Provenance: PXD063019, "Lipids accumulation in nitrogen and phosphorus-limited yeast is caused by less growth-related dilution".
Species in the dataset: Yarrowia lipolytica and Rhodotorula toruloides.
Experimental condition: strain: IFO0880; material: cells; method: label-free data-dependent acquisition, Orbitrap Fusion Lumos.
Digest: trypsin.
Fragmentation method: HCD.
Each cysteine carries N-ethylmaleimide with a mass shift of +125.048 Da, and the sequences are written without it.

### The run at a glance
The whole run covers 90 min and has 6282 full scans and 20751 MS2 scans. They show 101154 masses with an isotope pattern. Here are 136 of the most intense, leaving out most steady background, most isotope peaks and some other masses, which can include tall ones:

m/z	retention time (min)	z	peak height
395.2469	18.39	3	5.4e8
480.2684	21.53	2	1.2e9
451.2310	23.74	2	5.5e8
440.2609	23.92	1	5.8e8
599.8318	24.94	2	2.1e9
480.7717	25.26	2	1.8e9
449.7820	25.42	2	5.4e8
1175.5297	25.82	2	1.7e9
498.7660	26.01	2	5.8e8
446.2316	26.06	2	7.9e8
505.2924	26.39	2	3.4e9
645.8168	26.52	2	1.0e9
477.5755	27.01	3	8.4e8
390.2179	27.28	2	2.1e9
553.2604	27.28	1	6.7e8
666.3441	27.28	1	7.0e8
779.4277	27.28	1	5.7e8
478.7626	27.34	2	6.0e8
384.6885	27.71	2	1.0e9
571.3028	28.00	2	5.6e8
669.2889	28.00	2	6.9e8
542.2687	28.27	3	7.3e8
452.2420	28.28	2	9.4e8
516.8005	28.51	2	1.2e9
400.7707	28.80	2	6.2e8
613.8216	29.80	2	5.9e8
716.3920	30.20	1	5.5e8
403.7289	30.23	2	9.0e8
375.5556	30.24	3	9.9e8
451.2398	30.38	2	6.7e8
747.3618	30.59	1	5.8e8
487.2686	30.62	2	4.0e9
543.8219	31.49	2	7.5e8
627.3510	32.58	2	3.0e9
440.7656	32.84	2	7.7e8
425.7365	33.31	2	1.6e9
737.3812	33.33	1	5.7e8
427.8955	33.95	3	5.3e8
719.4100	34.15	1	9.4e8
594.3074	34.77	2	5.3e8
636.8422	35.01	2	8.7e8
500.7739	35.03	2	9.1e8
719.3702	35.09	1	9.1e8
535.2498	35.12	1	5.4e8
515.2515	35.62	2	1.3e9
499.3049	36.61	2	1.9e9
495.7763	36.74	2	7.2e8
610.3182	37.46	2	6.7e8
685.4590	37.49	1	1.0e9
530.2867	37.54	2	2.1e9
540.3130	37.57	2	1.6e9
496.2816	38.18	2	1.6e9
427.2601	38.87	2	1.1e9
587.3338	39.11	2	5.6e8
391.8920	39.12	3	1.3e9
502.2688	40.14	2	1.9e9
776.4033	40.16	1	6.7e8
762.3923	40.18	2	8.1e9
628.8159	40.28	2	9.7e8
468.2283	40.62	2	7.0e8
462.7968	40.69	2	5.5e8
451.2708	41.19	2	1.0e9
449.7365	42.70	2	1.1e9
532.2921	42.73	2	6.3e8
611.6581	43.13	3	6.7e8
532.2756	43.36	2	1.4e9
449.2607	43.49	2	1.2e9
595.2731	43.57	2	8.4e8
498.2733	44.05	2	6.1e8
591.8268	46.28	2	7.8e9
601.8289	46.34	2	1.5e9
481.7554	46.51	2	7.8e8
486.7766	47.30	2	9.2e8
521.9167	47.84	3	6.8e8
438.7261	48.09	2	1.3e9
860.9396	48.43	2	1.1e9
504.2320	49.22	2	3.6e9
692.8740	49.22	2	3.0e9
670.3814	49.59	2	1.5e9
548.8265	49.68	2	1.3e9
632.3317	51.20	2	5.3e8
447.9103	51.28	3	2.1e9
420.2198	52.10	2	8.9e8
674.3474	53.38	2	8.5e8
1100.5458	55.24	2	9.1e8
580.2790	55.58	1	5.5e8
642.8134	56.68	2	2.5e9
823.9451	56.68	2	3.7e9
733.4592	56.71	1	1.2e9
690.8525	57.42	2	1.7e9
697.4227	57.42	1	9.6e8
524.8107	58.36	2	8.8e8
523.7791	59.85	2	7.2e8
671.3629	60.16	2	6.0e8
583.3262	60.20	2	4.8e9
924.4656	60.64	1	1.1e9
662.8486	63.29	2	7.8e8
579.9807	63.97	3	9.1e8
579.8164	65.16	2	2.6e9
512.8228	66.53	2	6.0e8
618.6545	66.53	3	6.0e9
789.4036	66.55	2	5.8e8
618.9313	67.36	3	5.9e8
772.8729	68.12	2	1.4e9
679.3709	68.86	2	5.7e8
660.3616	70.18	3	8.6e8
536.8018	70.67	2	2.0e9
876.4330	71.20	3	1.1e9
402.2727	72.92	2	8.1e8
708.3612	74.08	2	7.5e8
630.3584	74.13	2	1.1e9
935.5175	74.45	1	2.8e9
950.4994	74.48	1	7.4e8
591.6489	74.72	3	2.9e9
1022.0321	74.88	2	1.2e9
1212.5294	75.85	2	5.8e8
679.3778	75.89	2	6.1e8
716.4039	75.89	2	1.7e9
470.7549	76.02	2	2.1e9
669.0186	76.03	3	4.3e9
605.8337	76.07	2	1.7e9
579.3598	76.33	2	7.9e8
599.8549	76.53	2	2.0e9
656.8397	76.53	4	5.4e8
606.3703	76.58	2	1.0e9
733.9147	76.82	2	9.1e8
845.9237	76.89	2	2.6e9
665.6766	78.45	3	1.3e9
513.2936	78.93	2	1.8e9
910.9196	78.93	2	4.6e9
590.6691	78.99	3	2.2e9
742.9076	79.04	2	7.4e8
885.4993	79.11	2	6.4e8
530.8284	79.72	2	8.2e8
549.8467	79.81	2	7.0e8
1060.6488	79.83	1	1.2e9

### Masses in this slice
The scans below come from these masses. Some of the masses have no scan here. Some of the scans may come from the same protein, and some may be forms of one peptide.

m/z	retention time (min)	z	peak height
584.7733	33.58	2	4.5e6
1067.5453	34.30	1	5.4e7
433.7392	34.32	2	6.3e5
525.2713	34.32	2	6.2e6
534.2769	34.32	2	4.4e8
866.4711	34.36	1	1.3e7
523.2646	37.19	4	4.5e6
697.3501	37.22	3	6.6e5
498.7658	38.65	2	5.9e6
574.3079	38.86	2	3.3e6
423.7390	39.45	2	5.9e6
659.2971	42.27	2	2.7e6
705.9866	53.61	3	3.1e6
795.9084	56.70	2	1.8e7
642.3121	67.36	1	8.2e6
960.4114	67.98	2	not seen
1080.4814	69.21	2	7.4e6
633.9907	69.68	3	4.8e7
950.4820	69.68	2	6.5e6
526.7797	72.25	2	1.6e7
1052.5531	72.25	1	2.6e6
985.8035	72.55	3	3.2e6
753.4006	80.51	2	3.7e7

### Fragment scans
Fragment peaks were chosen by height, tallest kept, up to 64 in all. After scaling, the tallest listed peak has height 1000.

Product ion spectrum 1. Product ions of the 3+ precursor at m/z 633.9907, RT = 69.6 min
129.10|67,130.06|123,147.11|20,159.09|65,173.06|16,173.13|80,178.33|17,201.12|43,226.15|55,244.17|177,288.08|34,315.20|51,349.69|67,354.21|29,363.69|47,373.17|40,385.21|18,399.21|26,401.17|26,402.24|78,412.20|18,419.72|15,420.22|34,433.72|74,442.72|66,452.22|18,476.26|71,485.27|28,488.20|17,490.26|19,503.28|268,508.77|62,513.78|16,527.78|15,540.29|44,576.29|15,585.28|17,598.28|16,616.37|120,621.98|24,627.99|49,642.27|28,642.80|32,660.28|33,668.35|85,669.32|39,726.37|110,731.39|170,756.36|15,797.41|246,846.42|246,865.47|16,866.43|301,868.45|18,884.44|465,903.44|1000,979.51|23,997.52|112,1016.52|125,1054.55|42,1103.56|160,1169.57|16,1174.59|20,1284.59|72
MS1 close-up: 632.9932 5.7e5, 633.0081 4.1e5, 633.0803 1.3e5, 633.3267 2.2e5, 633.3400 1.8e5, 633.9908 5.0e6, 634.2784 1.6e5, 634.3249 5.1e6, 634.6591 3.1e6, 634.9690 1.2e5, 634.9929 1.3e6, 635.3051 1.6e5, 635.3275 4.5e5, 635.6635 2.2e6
Hits:
1. KPQWWASLGDDITSAPK 0.99
Protein: DnaJ homolog 1, mitochondrial (FGENESH: predicted gene_1.94, A0A0K3C5W8)
Annotation:
129.10|67 (y1-H2O),130.06|123 (?),147.11|20 (y1),159.09|65 (immonium W),173.06|16 (int GD),173.13|80 (int SL-CO),178.33|17 (?),201.12|43 (int SL),226.15|55 (b2),244.17|177 (y2),288.08|34 (int GDD),315.20|51 (y3),349.69|67 (?),354.21|29 (b3),363.69|47 (b5 2+),373.17|40 (int SLGD),385.21|18 (y4-NH3),399.21|26 (b6 2+),401.17|26 (int LGDD),402.24|78 (y4),412.20|18 (int PQW),419.72|15 (?),420.22|34 (?),433.72|74 (b7-H2O 2+),442.72|66 (b7 2+),452.22|18 (y9 2+),476.26|71 (?),485.27|28 (y5-H2O),488.20|17 (?),490.26|19 (b8-H2O 2+),503.28|268 (y5),508.77|62 (y10 2+),513.78|16 (?),527.78|15 (b9 2+),540.29|44 (b4),576.29|15 (b10-H2O 2+),585.28|17 (?),598.28|16 (int PQWW),616.37|120 (y6),621.98|24 (?),627.99|49 (prec-H2O 3+),642.27|28 (?),642.80|32 (b11 2+),660.28|33 (?),668.35|85 (?),669.32|39 (int PQWWA),726.37|110 (b5),731.39|170 (y7),756.36|15 (?),797.41|246 (b6),846.42|246 (y8),865.47|16 (?),866.43|301 (b7-H2O),868.45|18 (?),884.44|465 (b7),903.44|1000 (y9),979.51|23 (b8-H2O),997.52|112 (b8),1016.52|125 (y10),1054.55|42 (b9),1103.56|160 (y11),1169.57|16 (b10),1174.59|20 (y12),1284.59|72 (b11)

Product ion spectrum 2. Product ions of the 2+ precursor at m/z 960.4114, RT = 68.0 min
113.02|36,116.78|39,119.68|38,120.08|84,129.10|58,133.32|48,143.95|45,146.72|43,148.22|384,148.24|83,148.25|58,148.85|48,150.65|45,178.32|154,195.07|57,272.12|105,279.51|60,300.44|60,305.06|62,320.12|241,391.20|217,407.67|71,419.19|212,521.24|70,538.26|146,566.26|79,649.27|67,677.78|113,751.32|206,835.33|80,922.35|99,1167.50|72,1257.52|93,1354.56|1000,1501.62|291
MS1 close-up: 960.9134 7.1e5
Hits:
1. FDGVFPSTFSGEEEEDK 0.90
Protein: FGENESH: predicted gene_8.469 protein (FGENESH: predicted gene_8.469, A0A0K3CIG6)
Annotation:
113.02|36 (?),116.78|39 (?),119.68|38 (?),120.08|84 (immonium F),129.10|58 (y1-H2O),133.32|48 (?),143.95|45 (?),146.72|43 (?),148.22|384 (?),148.24|83 (?),148.25|58 (?),148.85|48 (?),150.65|45 (?),178.32|154 (?),195.07|57 (?),272.12|105 (int DGV),279.51|60 (?),300.44|60 (?),305.06|62 (?),320.12|241 (b3),391.20|217 (a4),407.67|71 (?),419.19|212 (b4),521.24|70 (?),538.26|146 (a5),566.26|79 (b5),649.27|67 (y5),677.78|113 (y12 2+),751.32|206 (y13 2+),835.33|80 (y7),922.35|99 (y8),1167.50|72 (?),1257.52|93 (y11),1354.56|1000 (y12),1501.62|291 (y13)

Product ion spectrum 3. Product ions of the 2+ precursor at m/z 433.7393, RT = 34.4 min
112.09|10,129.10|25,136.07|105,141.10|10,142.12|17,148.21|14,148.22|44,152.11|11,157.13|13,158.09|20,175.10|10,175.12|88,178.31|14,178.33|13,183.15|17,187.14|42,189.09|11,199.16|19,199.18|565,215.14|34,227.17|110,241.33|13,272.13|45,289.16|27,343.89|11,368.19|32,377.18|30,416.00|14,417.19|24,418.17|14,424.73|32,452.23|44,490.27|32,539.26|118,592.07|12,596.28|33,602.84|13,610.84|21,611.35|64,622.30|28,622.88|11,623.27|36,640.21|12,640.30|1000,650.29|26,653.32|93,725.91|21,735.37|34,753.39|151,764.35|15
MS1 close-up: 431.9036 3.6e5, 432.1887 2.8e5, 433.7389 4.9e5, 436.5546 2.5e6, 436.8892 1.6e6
Hits:
1. IITSYNR 0.99
Protein: Aconitate hydratase, mitochondrial (AAT19DRAFT_11624, A0A2S9ZW40)
Annotation:
112.09|10 (immonium R-NH3),129.10|25 (?),136.07|105 (immonium Y),141.10|10 (?),142.12|17 (?),148.21|14 (?),148.22|44 (?),152.11|11 (?),157.13|13 (?),158.09|20 (y1-NH3),175.10|10 (?),175.12|88 (y1),178.31|14 (?),178.33|13 (?),183.15|17 (?),187.14|42 (int IT-CO),189.09|11 (int TS),199.16|19 (?),199.18|565 (a2),215.14|34 (int IT),227.17|110 (b2),241.33|13 (?),272.13|45 (y2-NH3),289.16|27 (y2),343.89|11 (?),368.19|32 (y6-H2O 2+),377.18|30 (?),416.00|14 (?),417.19|24 (?),418.17|14 (?),424.73|32 (prec-H2O 2+),452.23|44 (y3),490.27|32 (?),539.26|118 (y4),592.07|12 (?),596.28|33 (?),602.84|13 (?),610.84|21 (?),611.35|64 (?),622.30|28 (y5-H2O),622.88|11 (?),623.27|36 (y5-NH3),640.21|12 (?),640.30|1000 (y5),650.29|26 (?),653.32|93 (?),725.91|21 (?),735.37|34 (y6-H2O),753.39|151 (y6),764.35|15 (?)

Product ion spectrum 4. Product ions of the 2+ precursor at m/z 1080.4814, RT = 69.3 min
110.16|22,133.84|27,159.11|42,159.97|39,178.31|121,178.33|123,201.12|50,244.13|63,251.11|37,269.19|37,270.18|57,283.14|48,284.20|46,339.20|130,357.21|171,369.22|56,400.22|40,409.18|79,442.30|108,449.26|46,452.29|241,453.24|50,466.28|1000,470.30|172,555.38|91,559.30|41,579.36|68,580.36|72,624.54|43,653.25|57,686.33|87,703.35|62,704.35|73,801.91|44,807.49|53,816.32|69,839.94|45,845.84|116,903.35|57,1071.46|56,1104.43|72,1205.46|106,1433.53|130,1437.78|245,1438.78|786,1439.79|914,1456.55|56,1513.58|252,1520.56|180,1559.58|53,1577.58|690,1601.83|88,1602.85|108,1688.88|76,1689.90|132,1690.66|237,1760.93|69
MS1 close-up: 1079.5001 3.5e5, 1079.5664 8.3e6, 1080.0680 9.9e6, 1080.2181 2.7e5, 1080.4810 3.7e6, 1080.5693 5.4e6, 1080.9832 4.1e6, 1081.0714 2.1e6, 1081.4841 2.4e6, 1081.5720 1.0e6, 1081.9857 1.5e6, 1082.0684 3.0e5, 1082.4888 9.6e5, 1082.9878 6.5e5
Hits:
1. LSVGLIGSCTNSSYEDM[+15.9949]SR 0.99
Protein: Aconitate hydratase, mitochondrial (AAT19DRAFT_11624, A0A2S9ZW40)
Annotation:
110.16|22 (?),133.84|27 (?),159.11|42 (?),159.97|39 (?),178.31|121 (?),178.33|123 (?),201.12|50 (b2),244.13|63 (int SVG),251.11|37 (?),269.19|37 (?),270.18|57 (int VGL),283.14|48 (?),284.20|46 (int GLI),339.20|130 (b4-H2O),357.21|171 (b4),369.22|56 (?),400.22|40 (?),409.18|79 (y3),442.30|108 (a5),449.26|46 (?),452.29|241 (b5-H2O),453.24|50 (?),466.28|1000 (?),470.30|172 (b5),555.38|91 (?),559.30|41 (?),579.36|68 (?),580.36|72 (?),624.54|43 (?),653.25|57 (y5),686.33|87 (?),703.35|62 (?),704.35|73 (?),801.91|44 (?),807.49|53 (?),816.32|69 (y6),839.94|45 (?),845.84|116 (y14 2+),903.35|57 (y7),1071.46|56 (prec-H2O 2+),1104.43|72 (y9),1205.46|106 (y10),1433.53|130 (y11),1437.78|245 (?),1438.78|786 (?),1439.79|914 (?),1456.55|56 (?),1513.58|252 (y13-CH4SO),1520.56|180 (y12),1559.58|53 (y13-H2O),1577.58|690 (y13),1601.83|88 (?),1602.85|108 (?),1688.88|76 (?),1689.90|132 (?),1690.66|237 (y14),1760.93|69 (?)
Likely co-fragmented peptide: AVAGTASYPFSSNVQVIPPPR (2+, m/z 1079.57): 400.22: b5; 466.28: y4; 579.36: y5; 1437.78: y13

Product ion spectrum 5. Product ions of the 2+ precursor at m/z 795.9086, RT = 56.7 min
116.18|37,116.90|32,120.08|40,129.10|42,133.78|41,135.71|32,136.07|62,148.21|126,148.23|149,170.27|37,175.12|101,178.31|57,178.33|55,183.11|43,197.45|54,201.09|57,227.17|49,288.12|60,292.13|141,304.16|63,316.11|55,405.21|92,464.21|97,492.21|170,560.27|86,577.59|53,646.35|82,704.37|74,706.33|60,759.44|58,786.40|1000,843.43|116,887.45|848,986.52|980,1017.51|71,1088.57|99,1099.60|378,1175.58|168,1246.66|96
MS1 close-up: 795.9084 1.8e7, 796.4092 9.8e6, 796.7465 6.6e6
Hits:
1. AQ[+0.9840]SGFIVTPGSEQIR 0.98
Protein: Aconitate hydratase, mitochondrial (AAT19DRAFT_11624, A0A2S9ZW40)
Annotation:
116.18|37 (?),116.90|32 (?),120.08|40 (immonium F),129.10|42 (?),133.78|41 (?),135.71|32 (?),136.07|62 (?),148.21|126 (?),148.23|149 (?),170.27|37 (?),175.12|101 (y1),178.31|57 (?),178.33|55 (?),183.11|43 (?),197.45|54 (?),201.09|57 (b2),227.17|49 (?),288.12|60 (b3),292.13|141 (int SGF),304.16|63 (?),316.11|55 (?),405.21|92 (int SGFI),464.21|97 (a5),492.21|170 (b5),560.27|86 (?),577.59|53 (?),646.35|82 (?),704.37|74 (b7),706.33|60 (?),759.44|58 (?),786.40|1000 (y7),843.43|116 (?),887.45|848 (y8),986.52|980 (y9),1017.51|71 (?),1088.57|99 (?),1099.60|378 (y10),1175.58|168 (?),1246.66|96 (y11)

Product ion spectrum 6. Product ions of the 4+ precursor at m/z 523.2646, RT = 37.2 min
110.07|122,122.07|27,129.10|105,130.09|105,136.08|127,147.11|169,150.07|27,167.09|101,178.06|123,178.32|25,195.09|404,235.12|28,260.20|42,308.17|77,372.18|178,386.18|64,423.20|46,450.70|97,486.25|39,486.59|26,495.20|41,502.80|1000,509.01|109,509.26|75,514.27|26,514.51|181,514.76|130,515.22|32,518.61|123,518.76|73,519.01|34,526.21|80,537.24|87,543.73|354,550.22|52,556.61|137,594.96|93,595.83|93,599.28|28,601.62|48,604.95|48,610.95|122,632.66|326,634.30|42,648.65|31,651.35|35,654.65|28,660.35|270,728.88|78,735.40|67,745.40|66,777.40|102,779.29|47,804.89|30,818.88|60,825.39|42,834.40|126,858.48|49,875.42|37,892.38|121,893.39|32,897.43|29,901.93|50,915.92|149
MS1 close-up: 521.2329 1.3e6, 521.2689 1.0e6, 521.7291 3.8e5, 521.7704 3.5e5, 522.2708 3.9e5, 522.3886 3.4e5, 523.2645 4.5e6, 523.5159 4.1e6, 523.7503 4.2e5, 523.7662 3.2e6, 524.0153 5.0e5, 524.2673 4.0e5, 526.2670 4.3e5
Hits:
1. GHLDNPHEADIRPGASYLK 0.99
Protein: Aconitate hydratase, mitochondrial (AAT19DRAFT_11624, A0A2S9ZW40)
Annotation:
110.07|122 (immonium H),122.07|27 (?),129.10|105 (y1-H2O),130.09|105 (y1-NH3),136.08|127 (immonium Y),147.11|169 (y1),150.07|27 (?),167.09|101 (a2),178.06|123 (?),178.32|25 (?),195.09|404 (b2),235.12|28 (int PH),260.20|42 (y2),308.17|77 (b3),372.18|178 (?),386.18|64 (b7 2+),423.20|46 (b4),450.70|97 (b8 2+),486.25|39 (?),486.59|26 (?),495.20|41 (?),502.80|1000 (y9 2+),509.01|109 (y18 4+),509.26|75 (y18 4+ isotope),514.27|26 (?),514.51|181 (?),514.76|130 (?),515.22|32 (?),518.61|123 (y14 3+),518.76|73 (prec-H2O 4+),519.01|34 (prec-NH3 4+),526.21|80 (?),537.24|87 (b5),543.73|354 (b10 2+),550.22|52 (int PHEAD),556.61|137 (b16 3+),594.96|93 (y16 3+),595.83|93 (y11 2+),599.28|28 (?),601.62|48 (?),604.95|48 (?),610.95|122 (b17 3+),632.66|326 (y17 3+),634.30|42 (b6),648.65|31 (b18 3+),651.35|35 (y12-H2O 2+),654.65|28 (?),660.35|270 (y12 2+),728.88|78 (y13 2+),735.40|67 (y7),745.40|66 (?),777.40|102 (y14 2+),779.29|47 (?),804.89|30 (?),818.88|60 (?),825.39|42 (b16-H2O 2+),834.40|126 (b16 2+),858.48|49 (?),875.42|37 (?),892.38|121 (?),893.39|32 (?),897.43|29 (?),901.93|50 (?),915.92|149 (b17 2+)

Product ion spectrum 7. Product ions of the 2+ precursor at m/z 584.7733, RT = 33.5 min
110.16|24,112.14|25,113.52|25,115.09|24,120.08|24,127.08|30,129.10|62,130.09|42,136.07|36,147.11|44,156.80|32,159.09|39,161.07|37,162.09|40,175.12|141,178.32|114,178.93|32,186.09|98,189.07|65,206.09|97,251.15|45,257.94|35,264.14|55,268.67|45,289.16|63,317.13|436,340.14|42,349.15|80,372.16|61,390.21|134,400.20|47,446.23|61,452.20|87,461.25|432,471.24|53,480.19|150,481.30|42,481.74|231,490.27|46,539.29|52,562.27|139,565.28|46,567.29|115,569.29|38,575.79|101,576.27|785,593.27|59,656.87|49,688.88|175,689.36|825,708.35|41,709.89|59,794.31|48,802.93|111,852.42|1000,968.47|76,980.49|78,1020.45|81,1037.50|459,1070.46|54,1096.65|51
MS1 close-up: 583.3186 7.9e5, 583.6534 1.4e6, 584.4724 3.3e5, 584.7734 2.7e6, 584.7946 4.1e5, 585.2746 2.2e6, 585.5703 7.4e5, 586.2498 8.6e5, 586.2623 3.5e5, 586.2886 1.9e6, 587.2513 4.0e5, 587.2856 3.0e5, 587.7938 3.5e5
Hits:
1. MGQYLDATNR 0.99
Protein: Aconitate hydratase, mitochondrial (AAT19DRAFT_11624, A0A2S9ZW40)
Annotation:
110.16|24 (?),112.14|25 (?),113.52|25 (?),115.09|24 (?),120.08|24 (?),127.08|30 (?),129.10|62 (?),130.09|42 (?),136.07|36 (immonium Y),147.11|44 (?),156.80|32 (?),159.09|39 (?),161.07|37 (a2),162.09|40 (?),175.12|141 (y1),178.32|114 (?),178.93|32 (?),186.09|98 (int GQ),189.07|65 (b2),206.09|97 (?),251.15|45 (?),257.94|35 (?),264.14|55 (?),268.67|45 (?),289.16|63 (y2),317.13|436 (b3),340.14|42 (?),349.15|80 (int GQY),372.16|61 (?),390.21|134 (y3),400.20|47 (?),446.23|61 (?),452.20|87 (?),461.25|432 (y4),471.24|53 (?),480.19|150 (b4),481.30|42 (?),481.74|231 (y8-H2O 2+),490.27|46 (?),539.29|52 (?),562.27|139 (?),565.28|46 (a5),567.29|115 (?),569.29|38 (?),575.79|101 (?),576.27|785 (y5),593.27|59 (b5),656.87|49 (?),688.88|175 (?),689.36|825 (y6),708.35|41 (?),709.89|59 (?),794.31|48 (?),802.93|111 (?),852.42|1000 (y7),968.47|76 (?),980.49|78 (y8),1020.45|81 (?),1037.50|459 (y9),1070.46|54 (?),1096.65|51 (?)

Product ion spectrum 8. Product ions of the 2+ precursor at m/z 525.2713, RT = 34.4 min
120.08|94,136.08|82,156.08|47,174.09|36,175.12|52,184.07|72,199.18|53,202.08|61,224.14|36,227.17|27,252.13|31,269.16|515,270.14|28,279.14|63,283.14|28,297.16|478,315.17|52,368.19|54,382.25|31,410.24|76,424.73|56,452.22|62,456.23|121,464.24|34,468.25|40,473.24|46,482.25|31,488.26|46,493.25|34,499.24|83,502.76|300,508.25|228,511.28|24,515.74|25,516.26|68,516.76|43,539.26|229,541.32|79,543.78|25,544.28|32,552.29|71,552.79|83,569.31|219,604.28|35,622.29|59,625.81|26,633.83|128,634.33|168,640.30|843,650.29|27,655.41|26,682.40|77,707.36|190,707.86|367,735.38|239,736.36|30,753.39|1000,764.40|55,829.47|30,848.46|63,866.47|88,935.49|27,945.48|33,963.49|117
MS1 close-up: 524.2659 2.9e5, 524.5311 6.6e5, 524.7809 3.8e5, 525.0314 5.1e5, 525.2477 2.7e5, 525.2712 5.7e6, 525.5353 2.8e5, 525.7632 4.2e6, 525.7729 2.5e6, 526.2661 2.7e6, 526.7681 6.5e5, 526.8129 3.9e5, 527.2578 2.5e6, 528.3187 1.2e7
Against scan 3, the neutral mass is about 183.06 Da heavier. The two peak together, so the shorter may have broken off the longer in the ion source. The peaks in common include scan 3's y1, y3, y4, y5 and y6. Moved by the same mass: scan 3's b2 to 410.24 (b4 here).
Hits:
1. NS[-18.0106]IITSYNR 0.55
Protein: Aconitate hydratase, mitochondrial (AAT19DRAFT_11624, A0A2S9ZW40), if the peptide is right
Annotation:
120.08|94 (?),136.08|82 (immonium Y),156.08|47 (a2),174.09|36 (?),175.12|52 (y1),184.07|72 (b2),199.18|53 (int II-CO),202.08|61 (?),224.14|36 (?),227.17|27 (int II),252.13|31 (?),269.16|515 (a3),270.14|28 (?),279.14|63 (b3-H2O),283.14|28 (?),297.16|478 (b3),315.17|52 (?),368.19|54 (y6-H2O 2+),382.25|31 (a4),410.24|76 (b4),424.73|56 (y7-H2O 2+),452.22|62 (y3),456.23|121 (?),464.24|34 (?),468.25|40 (y8 2+),473.24|46 (?),482.25|31 (?),488.26|46 (?),493.25|34 (?),499.24|83 (?),502.76|300 (?),508.25|228 (?),511.28|24 (b5),515.74|25 (?),516.26|68 (prec-H2O 2+),516.76|43 (prec-NH3 2+),539.26|229 (y4),541.32|79 (?),543.78|25 (?),544.28|32 (?),552.29|71 (?),552.79|83 (?),569.31|219 (?),604.28|35 (?),622.29|59 (y5-H2O),625.81|26 (?),633.83|128 (?),634.33|168 (?),640.30|843 (y5),650.29|27 (?),655.41|26 (?),682.40|77 (?),707.36|190 (?),707.86|367 (?),735.38|239 (y6-H2O),736.36|30 (y6-NH3),753.39|1000 (y6),764.40|55 (?),829.47|30 (?),848.46|63 (y7-H2O),866.47|88 (y7),935.49|27 (y8),945.48|33 (?),963.49|117 (?)

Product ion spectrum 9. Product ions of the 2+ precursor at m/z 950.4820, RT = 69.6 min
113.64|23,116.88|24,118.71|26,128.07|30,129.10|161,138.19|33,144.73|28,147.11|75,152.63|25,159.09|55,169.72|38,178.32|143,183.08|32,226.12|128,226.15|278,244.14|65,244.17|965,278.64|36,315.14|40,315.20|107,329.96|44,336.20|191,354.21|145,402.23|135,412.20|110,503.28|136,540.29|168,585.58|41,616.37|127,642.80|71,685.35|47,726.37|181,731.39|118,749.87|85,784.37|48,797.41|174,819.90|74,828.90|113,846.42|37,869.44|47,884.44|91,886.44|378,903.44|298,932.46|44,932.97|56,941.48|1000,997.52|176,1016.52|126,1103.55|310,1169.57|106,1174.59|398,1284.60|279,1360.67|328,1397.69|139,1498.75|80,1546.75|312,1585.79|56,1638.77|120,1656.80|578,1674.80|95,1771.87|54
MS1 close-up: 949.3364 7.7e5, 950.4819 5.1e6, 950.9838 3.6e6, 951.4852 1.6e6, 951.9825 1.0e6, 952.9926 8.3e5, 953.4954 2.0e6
Same neutral mass as scan 1, in a different charge state and at about the same time. Shared peaks include that scan's y5, y6, y7, y8, y9, y10, y11 and y12.
Hits:
1. KPQWWASLGDDITSAPK 0.99
Protein: DnaJ homolog 1, mitochondrial (FGENESH: predicted gene_1.94, A0A0K3C5W8)
Annotation:
113.64|23 (?),116.88|24 (?),118.71|26 (?),128.07|30 (?),129.10|161 (y1-H2O),138.19|33 (?),144.73|28 (?),147.11|75 (y1),152.63|25 (?),159.09|55 (immonium W),169.72|38 (?),178.32|143 (?),183.08|32 (?),226.12|128 (int PQ),226.15|278 (b2),244.14|65 (?),244.17|965 (y2),278.64|36 (?),315.14|40 (int QW),315.20|107 (y3),329.96|44 (?),336.20|191 (b3-H2O),354.21|145 (b3),402.23|135 (y4),412.20|110 (int PQW),503.28|136 (y5),540.29|168 (b4),585.58|41 (?),616.37|127 (y6),642.80|71 (b11 2+),685.35|47 (?),726.37|181 (b5),731.39|118 (y7),749.87|85 (b13 2+),784.37|48 (b14-H2O 2+),797.41|174 (b6),819.90|74 (b15-H2O 2+),828.90|113 (b15 2+),846.42|37 (y8),869.44|47 (?),884.44|91 (b7),886.44|378 (y16 2+),903.44|298 (y9),932.46|44 (?),932.97|56 (?),941.48|1000 (prec-H2O 2+),997.52|176 (b8),1016.52|126 (y10),1103.55|310 (y11),1169.57|106 (b10),1174.59|398 (y12),1284.60|279 (b11),1360.67|328 (y13),1397.69|139 (b12),1498.75|80 (b13),1546.75|312 (y14),1585.79|56 (?),1638.77|120 (b15-H2O),1656.80|578 (b15),1674.80|95 (y15),1771.87|54 (y16)

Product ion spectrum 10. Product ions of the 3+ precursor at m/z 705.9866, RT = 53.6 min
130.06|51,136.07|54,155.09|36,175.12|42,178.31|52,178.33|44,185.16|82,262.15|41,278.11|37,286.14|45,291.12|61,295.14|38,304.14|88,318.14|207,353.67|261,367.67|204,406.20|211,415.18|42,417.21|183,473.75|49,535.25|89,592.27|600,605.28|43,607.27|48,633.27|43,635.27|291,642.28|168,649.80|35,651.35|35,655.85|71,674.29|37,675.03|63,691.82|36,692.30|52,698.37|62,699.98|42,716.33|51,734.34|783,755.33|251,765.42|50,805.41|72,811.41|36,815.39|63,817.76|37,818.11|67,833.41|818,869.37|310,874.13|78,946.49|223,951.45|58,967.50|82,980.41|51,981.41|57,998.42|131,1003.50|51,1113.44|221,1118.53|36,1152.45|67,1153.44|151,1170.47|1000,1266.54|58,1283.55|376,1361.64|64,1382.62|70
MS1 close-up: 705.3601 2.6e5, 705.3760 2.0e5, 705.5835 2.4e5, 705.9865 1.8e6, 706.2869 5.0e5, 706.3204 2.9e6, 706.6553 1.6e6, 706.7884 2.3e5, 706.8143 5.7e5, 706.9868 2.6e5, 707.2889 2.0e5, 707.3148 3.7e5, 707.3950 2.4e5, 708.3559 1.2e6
Hits:
1. HH[+15.9949]TGWVVIGDENYGEGSSR 0.40
2. H[+15.9949]HTGWVVIGDENYGEGSSR 0.30
The fragments leave the site open.
Protein: Aconitate hydratase, mitochondrial (AAT19DRAFT_11624, A0A2S9ZW40), if the peptide is right
Annotation under the best match:
130.06|51 (?),136.07|54 (immonium Y),155.09|36 (?),175.12|42 (y1),178.31|52 (?),178.33|44 (?),185.16|82 (?),262.15|41 (y2),278.11|37 (int NY),286.14|45 (int IGD),291.12|61 (b2),295.14|38 (?),304.14|88 (?),318.14|207 (b5 2+),353.67|261 (?),367.67|204 (b6 2+),406.20|211 (y4),415.18|42 (int IGDE),417.21|183 (b7 2+),473.75|49 (b8 2+),535.25|89 (y5),592.27|600 (y6),605.28|43 (?),607.27|48 (?),633.27|43 (y12-H2O 2+),635.27|291 (b5),642.28|168 (y12 2+),649.80|35 (?),651.35|35 (?),655.85|71 (?),674.29|37 (?),675.03|63 (?),691.82|36 (y13 2+),692.30|52 (?),698.37|62 (?),699.98|42 (prec-H2O 3+),716.33|51 (b6-H2O),734.34|783 (b6),755.33|251 (y7),765.42|50 (?),805.41|72 (a7),811.41|36 (?),815.39|63 (b7-H2O),817.76|37 (?),818.11|67 (?),833.41|818 (b7),869.37|310 (y8),874.13|78 (?),946.49|223 (b8),951.45|58 (?),967.50|82 (?),980.41|51 (y9-H2O),981.41|57 (y9-NH3),998.42|131 (y9),1003.50|51 (b9),1113.44|221 (y10),1118.53|36 (b10),1152.45|67 (y11-H2O),1153.44|151 (y11-NH3),1170.47|1000 (y11),1266.54|58 (y12-NH3),1283.55|376 (y12),1361.64|64 (b12),1382.62|70 (y13)

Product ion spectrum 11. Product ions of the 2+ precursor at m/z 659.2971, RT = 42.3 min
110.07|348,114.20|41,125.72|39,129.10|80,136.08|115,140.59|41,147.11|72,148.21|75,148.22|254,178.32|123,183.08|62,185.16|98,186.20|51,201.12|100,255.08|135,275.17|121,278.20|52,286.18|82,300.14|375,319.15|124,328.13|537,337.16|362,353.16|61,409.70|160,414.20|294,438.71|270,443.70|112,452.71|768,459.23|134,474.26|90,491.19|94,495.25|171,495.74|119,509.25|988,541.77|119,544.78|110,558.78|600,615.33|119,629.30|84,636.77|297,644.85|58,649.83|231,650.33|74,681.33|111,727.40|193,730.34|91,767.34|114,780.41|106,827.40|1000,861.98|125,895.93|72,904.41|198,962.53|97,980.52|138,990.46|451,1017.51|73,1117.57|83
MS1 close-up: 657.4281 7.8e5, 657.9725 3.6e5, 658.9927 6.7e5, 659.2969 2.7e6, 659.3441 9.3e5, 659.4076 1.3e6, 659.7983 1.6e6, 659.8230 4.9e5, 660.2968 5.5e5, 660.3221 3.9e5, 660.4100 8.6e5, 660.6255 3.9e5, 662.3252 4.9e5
Hits:
1. CVYPTSHTER 0.90
Protein: Glycosyltransferase 2 (FGENESH: predicted gene_10.59, A0A0K3CQA2)
Annotation:
110.07|348 (immonium H),114.20|41 (?),125.72|39 (?),129.10|80 (?),136.08|115 (immonium Y),140.59|41 (?),147.11|72 (?),148.21|75 (?),148.22|254 (?),178.32|123 (?),183.08|62 (?),185.16|98 (?),186.20|51 (?),201.12|100 (?),255.08|135 (?),275.17|121 (?),278.20|52 (?),286.18|82 (?),300.14|375 (a2),319.15|124 (?),328.13|537 (b2),337.16|362 (?),353.16|61 (?),409.70|160 (?),414.20|294 (y7 2+),438.71|270 (?),443.70|112 (?),452.71|768 (?),459.23|134 (?),474.26|90 (?),491.19|94 (b3),495.25|171 (?),495.74|119 (y8 2+),509.25|988 (?),541.77|119 (?),544.78|110 (?),558.78|600 (?),615.33|119 (?),629.30|84 (y5),636.77|297 (?),644.85|58 (?),649.83|231 (?),650.33|74 (?),681.33|111 (?),727.40|193 (?),730.34|91 (?),767.34|114 (?),780.41|106 (?),827.40|1000 (y7),861.98|125 (?),895.93|72 (?),904.41|198 (?),962.53|97 (?),980.52|138 (?),990.46|451 (y8),1017.51|73 (?),1117.57|83 (?)

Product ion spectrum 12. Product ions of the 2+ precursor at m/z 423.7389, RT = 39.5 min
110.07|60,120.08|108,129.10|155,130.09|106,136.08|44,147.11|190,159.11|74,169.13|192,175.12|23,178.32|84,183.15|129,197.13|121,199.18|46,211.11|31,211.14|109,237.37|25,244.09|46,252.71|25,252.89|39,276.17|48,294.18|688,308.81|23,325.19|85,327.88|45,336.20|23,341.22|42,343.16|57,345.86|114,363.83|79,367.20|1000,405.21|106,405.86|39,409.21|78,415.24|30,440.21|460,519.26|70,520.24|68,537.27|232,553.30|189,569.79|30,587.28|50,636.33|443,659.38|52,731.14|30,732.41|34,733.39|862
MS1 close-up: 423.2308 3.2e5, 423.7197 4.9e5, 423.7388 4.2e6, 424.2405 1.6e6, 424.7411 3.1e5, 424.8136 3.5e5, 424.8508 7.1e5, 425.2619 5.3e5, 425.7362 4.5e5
Hits:
1. LPVQDFK 0.99
Protein: Glycosyltransferase 2 (FGENESH: predicted gene_10.59, A0A0K3CQA2)
Annotation:
110.07|60 (?),120.08|108 (immonium F),129.10|155 (y1-H2O),130.09|106 (y1-NH3),136.08|44 (?),147.11|190 (y1),159.11|74 (?),169.13|192 (int PV-CO),175.12|23 (?),178.32|84 (?),183.15|129 (a2),197.13|121 (int PV),199.18|46 (?),211.11|31 (?),211.14|109 (b2),237.37|25 (?),244.09|46 (int QD),252.71|25 (?),252.89|39 (?),276.17|48 (y2-H2O),294.18|688 (y2),308.81|23 (?),325.19|85 (int PVQ),327.88|45 (?),336.20|23 (?),341.22|42 (?),343.16|57 (int VQD),345.86|114 (?),363.83|79 (?),367.20|1000 (y6 2+),405.21|106 (?),405.86|39 (?),409.21|78 (y3),415.24|30 (?),440.21|460 (int PVQD),519.26|70 (y4-H2O),520.24|68 (y4-NH3),537.27|232 (y4),553.30|189 (b5),569.79|30 (?),587.28|50 (int PVQDF),636.33|443 (y5),659.38|52 (?),731.14|30 (?),732.41|34 (?),733.39|862 (y6)

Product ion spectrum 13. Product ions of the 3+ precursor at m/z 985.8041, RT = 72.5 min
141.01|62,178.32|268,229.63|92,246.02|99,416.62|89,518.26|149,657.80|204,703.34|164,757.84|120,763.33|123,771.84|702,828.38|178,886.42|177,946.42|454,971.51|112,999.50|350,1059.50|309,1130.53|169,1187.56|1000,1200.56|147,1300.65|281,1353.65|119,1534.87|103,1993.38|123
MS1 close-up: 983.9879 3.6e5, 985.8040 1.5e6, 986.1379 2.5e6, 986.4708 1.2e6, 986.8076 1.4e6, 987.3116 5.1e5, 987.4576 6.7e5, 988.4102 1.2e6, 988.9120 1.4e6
Hits:
1. YRGH[+15.9949]LENISNNCLIGAINEANGEANK 0.35
Protein: Aconitate hydratase, mitochondrial (AAT19DRAFT_11624, A0A2S9ZW40), if the peptide is right
Annotation:
141.01|62 (?),178.32|268 (?),229.63|92 (?),246.02|99 (?),416.62|89 (?),518.26|149 (y5),657.80|204 (b11 2+),703.34|164 (y7),757.84|120 (?),763.33|123 (b12-NH3 2+),771.84|702 (b12 2+),828.38|178 (b13 2+),886.42|177 (b7),946.42|454 (y9),971.51|112 (?),999.50|350 (b8),1059.50|309 (y10),1130.53|169 (y11),1187.56|1000 (y12),1200.56|147 (b10),1300.65|281 (y13),1353.65|119 (?),1534.87|103 (?),1993.38|123 (?)

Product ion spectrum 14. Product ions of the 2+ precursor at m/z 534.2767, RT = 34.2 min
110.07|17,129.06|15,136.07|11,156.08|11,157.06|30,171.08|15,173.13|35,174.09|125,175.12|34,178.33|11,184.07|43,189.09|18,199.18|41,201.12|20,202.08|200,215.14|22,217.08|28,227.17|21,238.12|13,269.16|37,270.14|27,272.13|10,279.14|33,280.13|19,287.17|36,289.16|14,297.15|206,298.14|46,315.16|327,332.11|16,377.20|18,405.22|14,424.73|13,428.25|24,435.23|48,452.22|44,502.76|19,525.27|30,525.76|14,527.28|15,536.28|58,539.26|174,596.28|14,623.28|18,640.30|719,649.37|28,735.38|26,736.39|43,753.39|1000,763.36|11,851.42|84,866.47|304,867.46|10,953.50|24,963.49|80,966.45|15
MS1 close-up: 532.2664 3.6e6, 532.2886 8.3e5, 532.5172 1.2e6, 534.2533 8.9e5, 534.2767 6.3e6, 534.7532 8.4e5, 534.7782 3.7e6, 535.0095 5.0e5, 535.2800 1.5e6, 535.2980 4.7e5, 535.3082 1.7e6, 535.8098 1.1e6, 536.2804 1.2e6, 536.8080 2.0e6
Relative to scan 3, the neutral mass is about 201.07 Da heavier. The two peak together, so the shorter may have broken off the longer in the ion source. Shared peaks include scan 3's y1, y2, y3, y4, y5 and y6. Shifted by that mass: that scan's b2 to 428.25 (b4 here).
Hits:
1. NSIITSYNR 0.99
Protein: Aconitate hydratase, mitochondrial (AAT19DRAFT_11624, A0A2S9ZW40)
Annotation:
110.07|17 (?),129.06|15 (?),136.07|11 (immonium Y),156.08|11 (?),157.06|30 (?),171.08|15 (int TS-H2O),173.13|35 (int SI-CO),174.09|125 (a2),175.12|34 (y1),178.33|11 (?),184.07|43 (b2-H2O),189.09|18 (int TS),199.18|41 (int II-CO),201.12|20 (int SI),202.08|200 (b2),215.14|22 (int IT),217.08|28 (?),227.17|21 (int II),238.12|13 (?),269.16|37 (?),270.14|27 (?),272.13|10 (y2-NH3),279.14|33 (?),280.13|19 (?),287.17|36 (a3),289.16|14 (y2),297.15|206 (b3-H2O),298.14|46 (b3-NH3),315.16|327 (b3),332.11|16 (?),377.20|18 (y6 2+),405.22|14 (?),424.73|13 (y7-H2O 2+),428.25|24 (b4),435.23|48 (?),452.22|44 (y3),502.76|19 (?),525.27|30 (prec-H2O 2+),525.76|14 (prec-NH3 2+),527.28|15 (?),536.28|58 (?),539.26|174 (y4),596.28|14 (?),623.28|18 (y5-NH3),640.30|719 (y5),649.37|28 (?),735.38|26 (y6-H2O),736.39|43 (?),753.39|1000 (y6),763.36|11 (?),851.42|84 (?),866.47|304 (y7),867.46|10 (?),953.50|24 (y8),963.49|80 (?),966.45|15 (?)
Likely co-fragmented peptide: TDDSLTPYR (2+, m/z 534.25): 217.08: b2; 332.11: b3; 435.23: y3; 536.28: y4; 649.37: y5; 851.42: y7; 966.45: y8

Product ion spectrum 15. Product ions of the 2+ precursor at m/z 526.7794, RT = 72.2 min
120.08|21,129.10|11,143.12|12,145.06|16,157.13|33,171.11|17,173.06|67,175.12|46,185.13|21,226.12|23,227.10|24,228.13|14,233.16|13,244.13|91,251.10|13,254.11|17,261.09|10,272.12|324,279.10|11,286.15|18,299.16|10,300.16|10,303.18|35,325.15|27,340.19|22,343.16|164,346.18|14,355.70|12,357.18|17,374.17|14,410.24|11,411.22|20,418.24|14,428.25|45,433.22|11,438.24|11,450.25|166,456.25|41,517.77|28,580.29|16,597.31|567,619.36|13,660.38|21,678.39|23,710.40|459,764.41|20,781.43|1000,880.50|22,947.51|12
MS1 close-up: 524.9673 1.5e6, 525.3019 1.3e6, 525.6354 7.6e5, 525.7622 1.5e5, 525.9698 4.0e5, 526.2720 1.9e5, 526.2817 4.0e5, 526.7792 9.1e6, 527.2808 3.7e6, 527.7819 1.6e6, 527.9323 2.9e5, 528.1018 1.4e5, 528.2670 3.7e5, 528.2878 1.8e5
Hits:
1. DGVALFFQR 0.99
Protein: Hsp90 chaperone protein kinase-targeting subunit (FGENESH: predicted gene_12.284, A0A0K3CMR0)
Annotation:
120.08|21 (immonium F),129.10|11 (?),143.12|12 (int VA-CO),145.06|16 (a2),157.13|33 (int AL-CO),171.11|17 (int VA),173.06|67 (b2),175.12|46 (y1),185.13|21 (int AL),226.12|23 (?),227.10|24 (?),228.13|14 (int GVA),233.16|13 (?),244.13|91 (a3),251.10|13 (?),254.11|17 (b3-H2O),261.09|10 (?),272.12|324 (b3),279.10|11 (?),286.15|18 (y2-NH3),299.16|10 (y4 2+),300.16|10 (?),303.18|35 (y2),325.15|27 (b4-H2O),340.19|22 (?),343.16|164 (b4),346.18|14 (?),355.70|12 (y5 2+),357.18|17 (?),374.17|14 (?),410.24|11 (?),411.22|20 (?),418.24|14 (?),428.25|45 (a5),433.22|11 (y3-NH3),438.24|11 (b5-H2O),450.25|166 (y3),456.25|41 (b5),517.77|28 (prec-H2O 2+),580.29|16 (y4-NH3),597.31|567 (y4),619.36|13 (?),660.38|21 (?),678.39|23 (?),710.40|459 (y5),764.41|20 (y6-NH3),781.43|1000 (y6),880.50|22 (y7),947.51|12 (?)

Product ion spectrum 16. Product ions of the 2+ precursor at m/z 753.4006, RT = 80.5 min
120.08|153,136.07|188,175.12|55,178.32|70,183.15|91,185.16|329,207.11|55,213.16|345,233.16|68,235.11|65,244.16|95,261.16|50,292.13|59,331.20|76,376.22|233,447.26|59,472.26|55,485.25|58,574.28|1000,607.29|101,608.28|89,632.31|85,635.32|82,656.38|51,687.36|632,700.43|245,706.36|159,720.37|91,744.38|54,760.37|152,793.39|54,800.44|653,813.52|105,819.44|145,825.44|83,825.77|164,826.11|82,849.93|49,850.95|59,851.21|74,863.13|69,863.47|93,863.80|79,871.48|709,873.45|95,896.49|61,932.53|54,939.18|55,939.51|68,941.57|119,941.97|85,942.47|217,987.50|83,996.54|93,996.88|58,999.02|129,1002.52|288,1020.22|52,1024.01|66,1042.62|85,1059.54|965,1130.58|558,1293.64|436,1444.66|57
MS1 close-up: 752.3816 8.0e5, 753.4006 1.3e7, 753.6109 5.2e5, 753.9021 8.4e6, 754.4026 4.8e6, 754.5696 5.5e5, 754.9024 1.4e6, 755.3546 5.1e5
Hits:
1. VLYAGMALLPNMGR 0.99
Protein: Citrate synthase (FGENESH: predicted gene_15.240, A0A0K3CQ20)
Annotation:
120.08|153 (?),136.07|188 (immonium Y),175.12|55 (y1),178.32|70 (?),183.15|91 (?),185.16|329 (a2),207.11|55 (int YA-CO),213.16|345 (b2),233.16|68 (?),235.11|65 (int YA),244.16|95 (?),261.16|50 (?),292.13|59 (int YAG),331.20|76 (?),376.22|233 (b3),447.26|59 (b4),472.26|55 (?),485.25|58 (?),574.28|1000 (y5),607.29|101 (?),608.28|89 (?),632.31|85 (?),635.32|82 (b6),656.38|51 (?),687.36|632 (y6),700.43|245 (?),706.36|159 (b7),720.37|91 (?),744.38|54 (?),760.37|152 (?),793.39|54 (?),800.44|653 (y7),813.52|105 (?),819.44|145 (b8),825.44|83 (?),825.77|164 (?),826.11|82 (?),849.93|49 (?),850.95|59 (?),851.21|74 (?),863.13|69 (?),863.47|93 (?),863.80|79 (?),871.48|709 (y8),873.45|95 (?),896.49|61 (?),932.53|54 (b9),939.18|55 (?),939.51|68 (?),941.57|119 (?),941.97|85 (?),942.47|217 (?),987.50|83 (?),996.54|93 (?),996.88|58 (?),999.02|129 (?),1002.52|288 (y9),1020.22|52 (?),1024.01|66 (?),1042.62|85 (?),1059.54|965 (y10),1130.58|558 (y11),1293.64|436 (y12),1444.66|57 (?)

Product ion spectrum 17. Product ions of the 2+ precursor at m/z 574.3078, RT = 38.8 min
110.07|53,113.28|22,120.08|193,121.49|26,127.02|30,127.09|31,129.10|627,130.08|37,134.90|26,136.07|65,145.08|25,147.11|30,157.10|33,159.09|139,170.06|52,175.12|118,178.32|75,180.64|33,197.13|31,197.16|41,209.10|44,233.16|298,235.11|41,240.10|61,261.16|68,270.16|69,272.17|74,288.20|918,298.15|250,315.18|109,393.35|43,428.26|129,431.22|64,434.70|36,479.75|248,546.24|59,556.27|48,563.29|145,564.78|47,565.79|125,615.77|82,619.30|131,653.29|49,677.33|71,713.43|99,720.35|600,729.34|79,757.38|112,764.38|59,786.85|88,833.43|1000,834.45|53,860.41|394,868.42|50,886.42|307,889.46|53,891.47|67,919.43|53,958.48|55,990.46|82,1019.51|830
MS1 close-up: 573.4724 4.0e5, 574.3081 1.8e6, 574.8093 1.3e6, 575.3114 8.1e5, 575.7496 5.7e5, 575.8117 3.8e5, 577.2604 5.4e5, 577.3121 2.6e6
Hits:
1. KWITSEDIR 0.99
Protein: Hsp90 chaperone protein kinase-targeting subunit (FGENESH: predicted gene_12.284, A0A0K3CMR0)
Annotation:
110.07|53 (?),113.28|22 (?),120.08|193 (?),121.49|26 (?),127.02|30 (?),127.09|31 (?),129.10|627 (?),130.08|37 (?),134.90|26 (?),136.07|65 (?),145.08|25 (?),147.11|30 (?),157.10|33 (?),159.09|139 (immonium W),170.06|52 (?),175.12|118 (y1),178.32|75 (?),180.64|33 (?),197.13|31 (?),197.16|41 (?),209.10|44 (?),233.16|298 (?),235.11|41 (?),240.10|61 (?),261.16|68 (?),270.16|69 (?),272.17|74 (?),288.20|918 (y2),298.15|250 (b2-NH3),315.18|109 (b2),393.35|43 (?),428.26|129 (b3),431.22|64 (?),434.70|36 (?),479.75|248 (?),546.24|59 (?),556.27|48 (?),563.29|145 (?),564.78|47 (?),565.79|125 (prec-NH3 2+),615.77|82 (?),619.30|131 (y5),653.29|49 (?),677.33|71 (?),713.43|99 (?),720.35|600 (y6),729.34|79 (?),757.38|112 (?),764.38|59 (?),786.85|88 (?),833.43|1000 (y7),834.45|53 (?),860.41|394 (b7),868.42|50 (?),886.42|307 (?),889.46|53 (?),891.47|67 (?),919.43|53 (?),958.48|55 (?),990.46|82 (?),1019.51|830 (y8)

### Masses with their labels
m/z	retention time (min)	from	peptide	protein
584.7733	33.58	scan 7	MGQYLDATNR	Aconitate hydratase, mitochondrial (A0A2S9ZW40)
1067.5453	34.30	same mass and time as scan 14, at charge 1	NSIITSYNR	Aconitate hydratase, mitochondrial (A0A2S9ZW40)
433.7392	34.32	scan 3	IITSYNR	Aconitate hydratase, mitochondrial (A0A2S9ZW40)
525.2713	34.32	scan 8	NS[-18.0106]IITSYNR (uncertain)	Aconitate hydratase, mitochondrial (A0A2S9ZW40), if the peptide is right
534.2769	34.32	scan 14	NSIITSYNR	Aconitate hydratase, mitochondrial (A0A2S9ZW40)
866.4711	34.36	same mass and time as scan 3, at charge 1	IITSYNR	Aconitate hydratase, mitochondrial (A0A2S9ZW40)
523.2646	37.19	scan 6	GHLDNPHEADIRPGASYLK	Aconitate hydratase, mitochondrial (A0A2S9ZW40)
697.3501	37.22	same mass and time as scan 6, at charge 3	GHLDNPHEADIRPGASYLK	Aconitate hydratase, mitochondrial (A0A2S9ZW40)
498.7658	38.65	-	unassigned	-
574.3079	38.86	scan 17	KWITSEDIR	Hsp90 chaperone protein kinase-targeting subunit (A0A0K3CMR0)
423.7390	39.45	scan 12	LPVQDFK	Glycosyltransferase 2 (A0A0K3CQA2)
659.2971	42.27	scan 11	CVYPTSHTER	Glycosyltransferase 2 (A0A0K3CQA2)
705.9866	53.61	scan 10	HH[+15.9949]TGWVVIGDENYGEGSSR (only a guess)	Aconitate hydratase, mitochondrial (A0A2S9ZW40), if the peptide is right
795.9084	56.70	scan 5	AQ[+0.9840]SGFIVTPGSEQIR	Aconitate hydratase, mitochondrial (A0A2S9ZW40)
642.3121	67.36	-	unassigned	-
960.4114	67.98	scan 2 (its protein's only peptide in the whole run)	FDGVFPSTFSGEEEEDK	FGENESH: predicted gene_8.469 protein (A0A0K3CIG6) (rests on one peptide)
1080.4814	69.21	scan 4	LSVGLIGSCTNSSYEDM[+15.9949]SR	Aconitate hydratase, mitochondrial (A0A2S9ZW40)
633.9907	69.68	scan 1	KPQWWASLGDDITSAPK	DnaJ homolog 1, mitochondrial (A0A0K3C5W8)
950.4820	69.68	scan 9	KPQWWASLGDDITSAPK	DnaJ homolog 1, mitochondrial (A0A0K3C5W8)
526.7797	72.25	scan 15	DGVALFFQR	Hsp90 chaperone protein kinase-targeting subunit (A0A0K3CMR0)
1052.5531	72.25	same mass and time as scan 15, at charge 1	DGVALFFQR	Hsp90 chaperone protein kinase-targeting subunit (A0A0K3CMR0)
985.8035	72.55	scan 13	YRGH[+15.9949]LENISNNCLIGAINEANGEANK (only a guess)	Aconitate hydratase, mitochondrial (A0A2S9ZW40), if the peptide is right
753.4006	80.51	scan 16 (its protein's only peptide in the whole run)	VLYAGMALLPNMGR	Citrate synthase (A0A0K3CQ20) (rests on one peptide)

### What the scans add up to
- Scans 3, 4, 5, 6, 7 and 14: 6 peptides of Aconitate hydratase, mitochondrial (AAT19DRAFT_11624, A0A2S9ZW40). These scans cover residues 74-92, 305-314, 379-397, 412-426 and 468-476 of its 783 residues. Scans 8, 10 and 13 may belong here too.
- Scans 11 and 12: 2 peptides of Glycosyltransferase 2 (FGENESH: predicted gene_10.59, A0A0K3CQA2). These scans cover residues 362-371 and 553-559 of its 1208 residues.
- Scans 15 and 17: 2 peptides of Hsp90 chaperone protein kinase-targeting subunit (FGENESH: predicted gene_12.284, A0A0K3CMR0). These scans cover residues 176-184 and 324-332 of its 523 residues.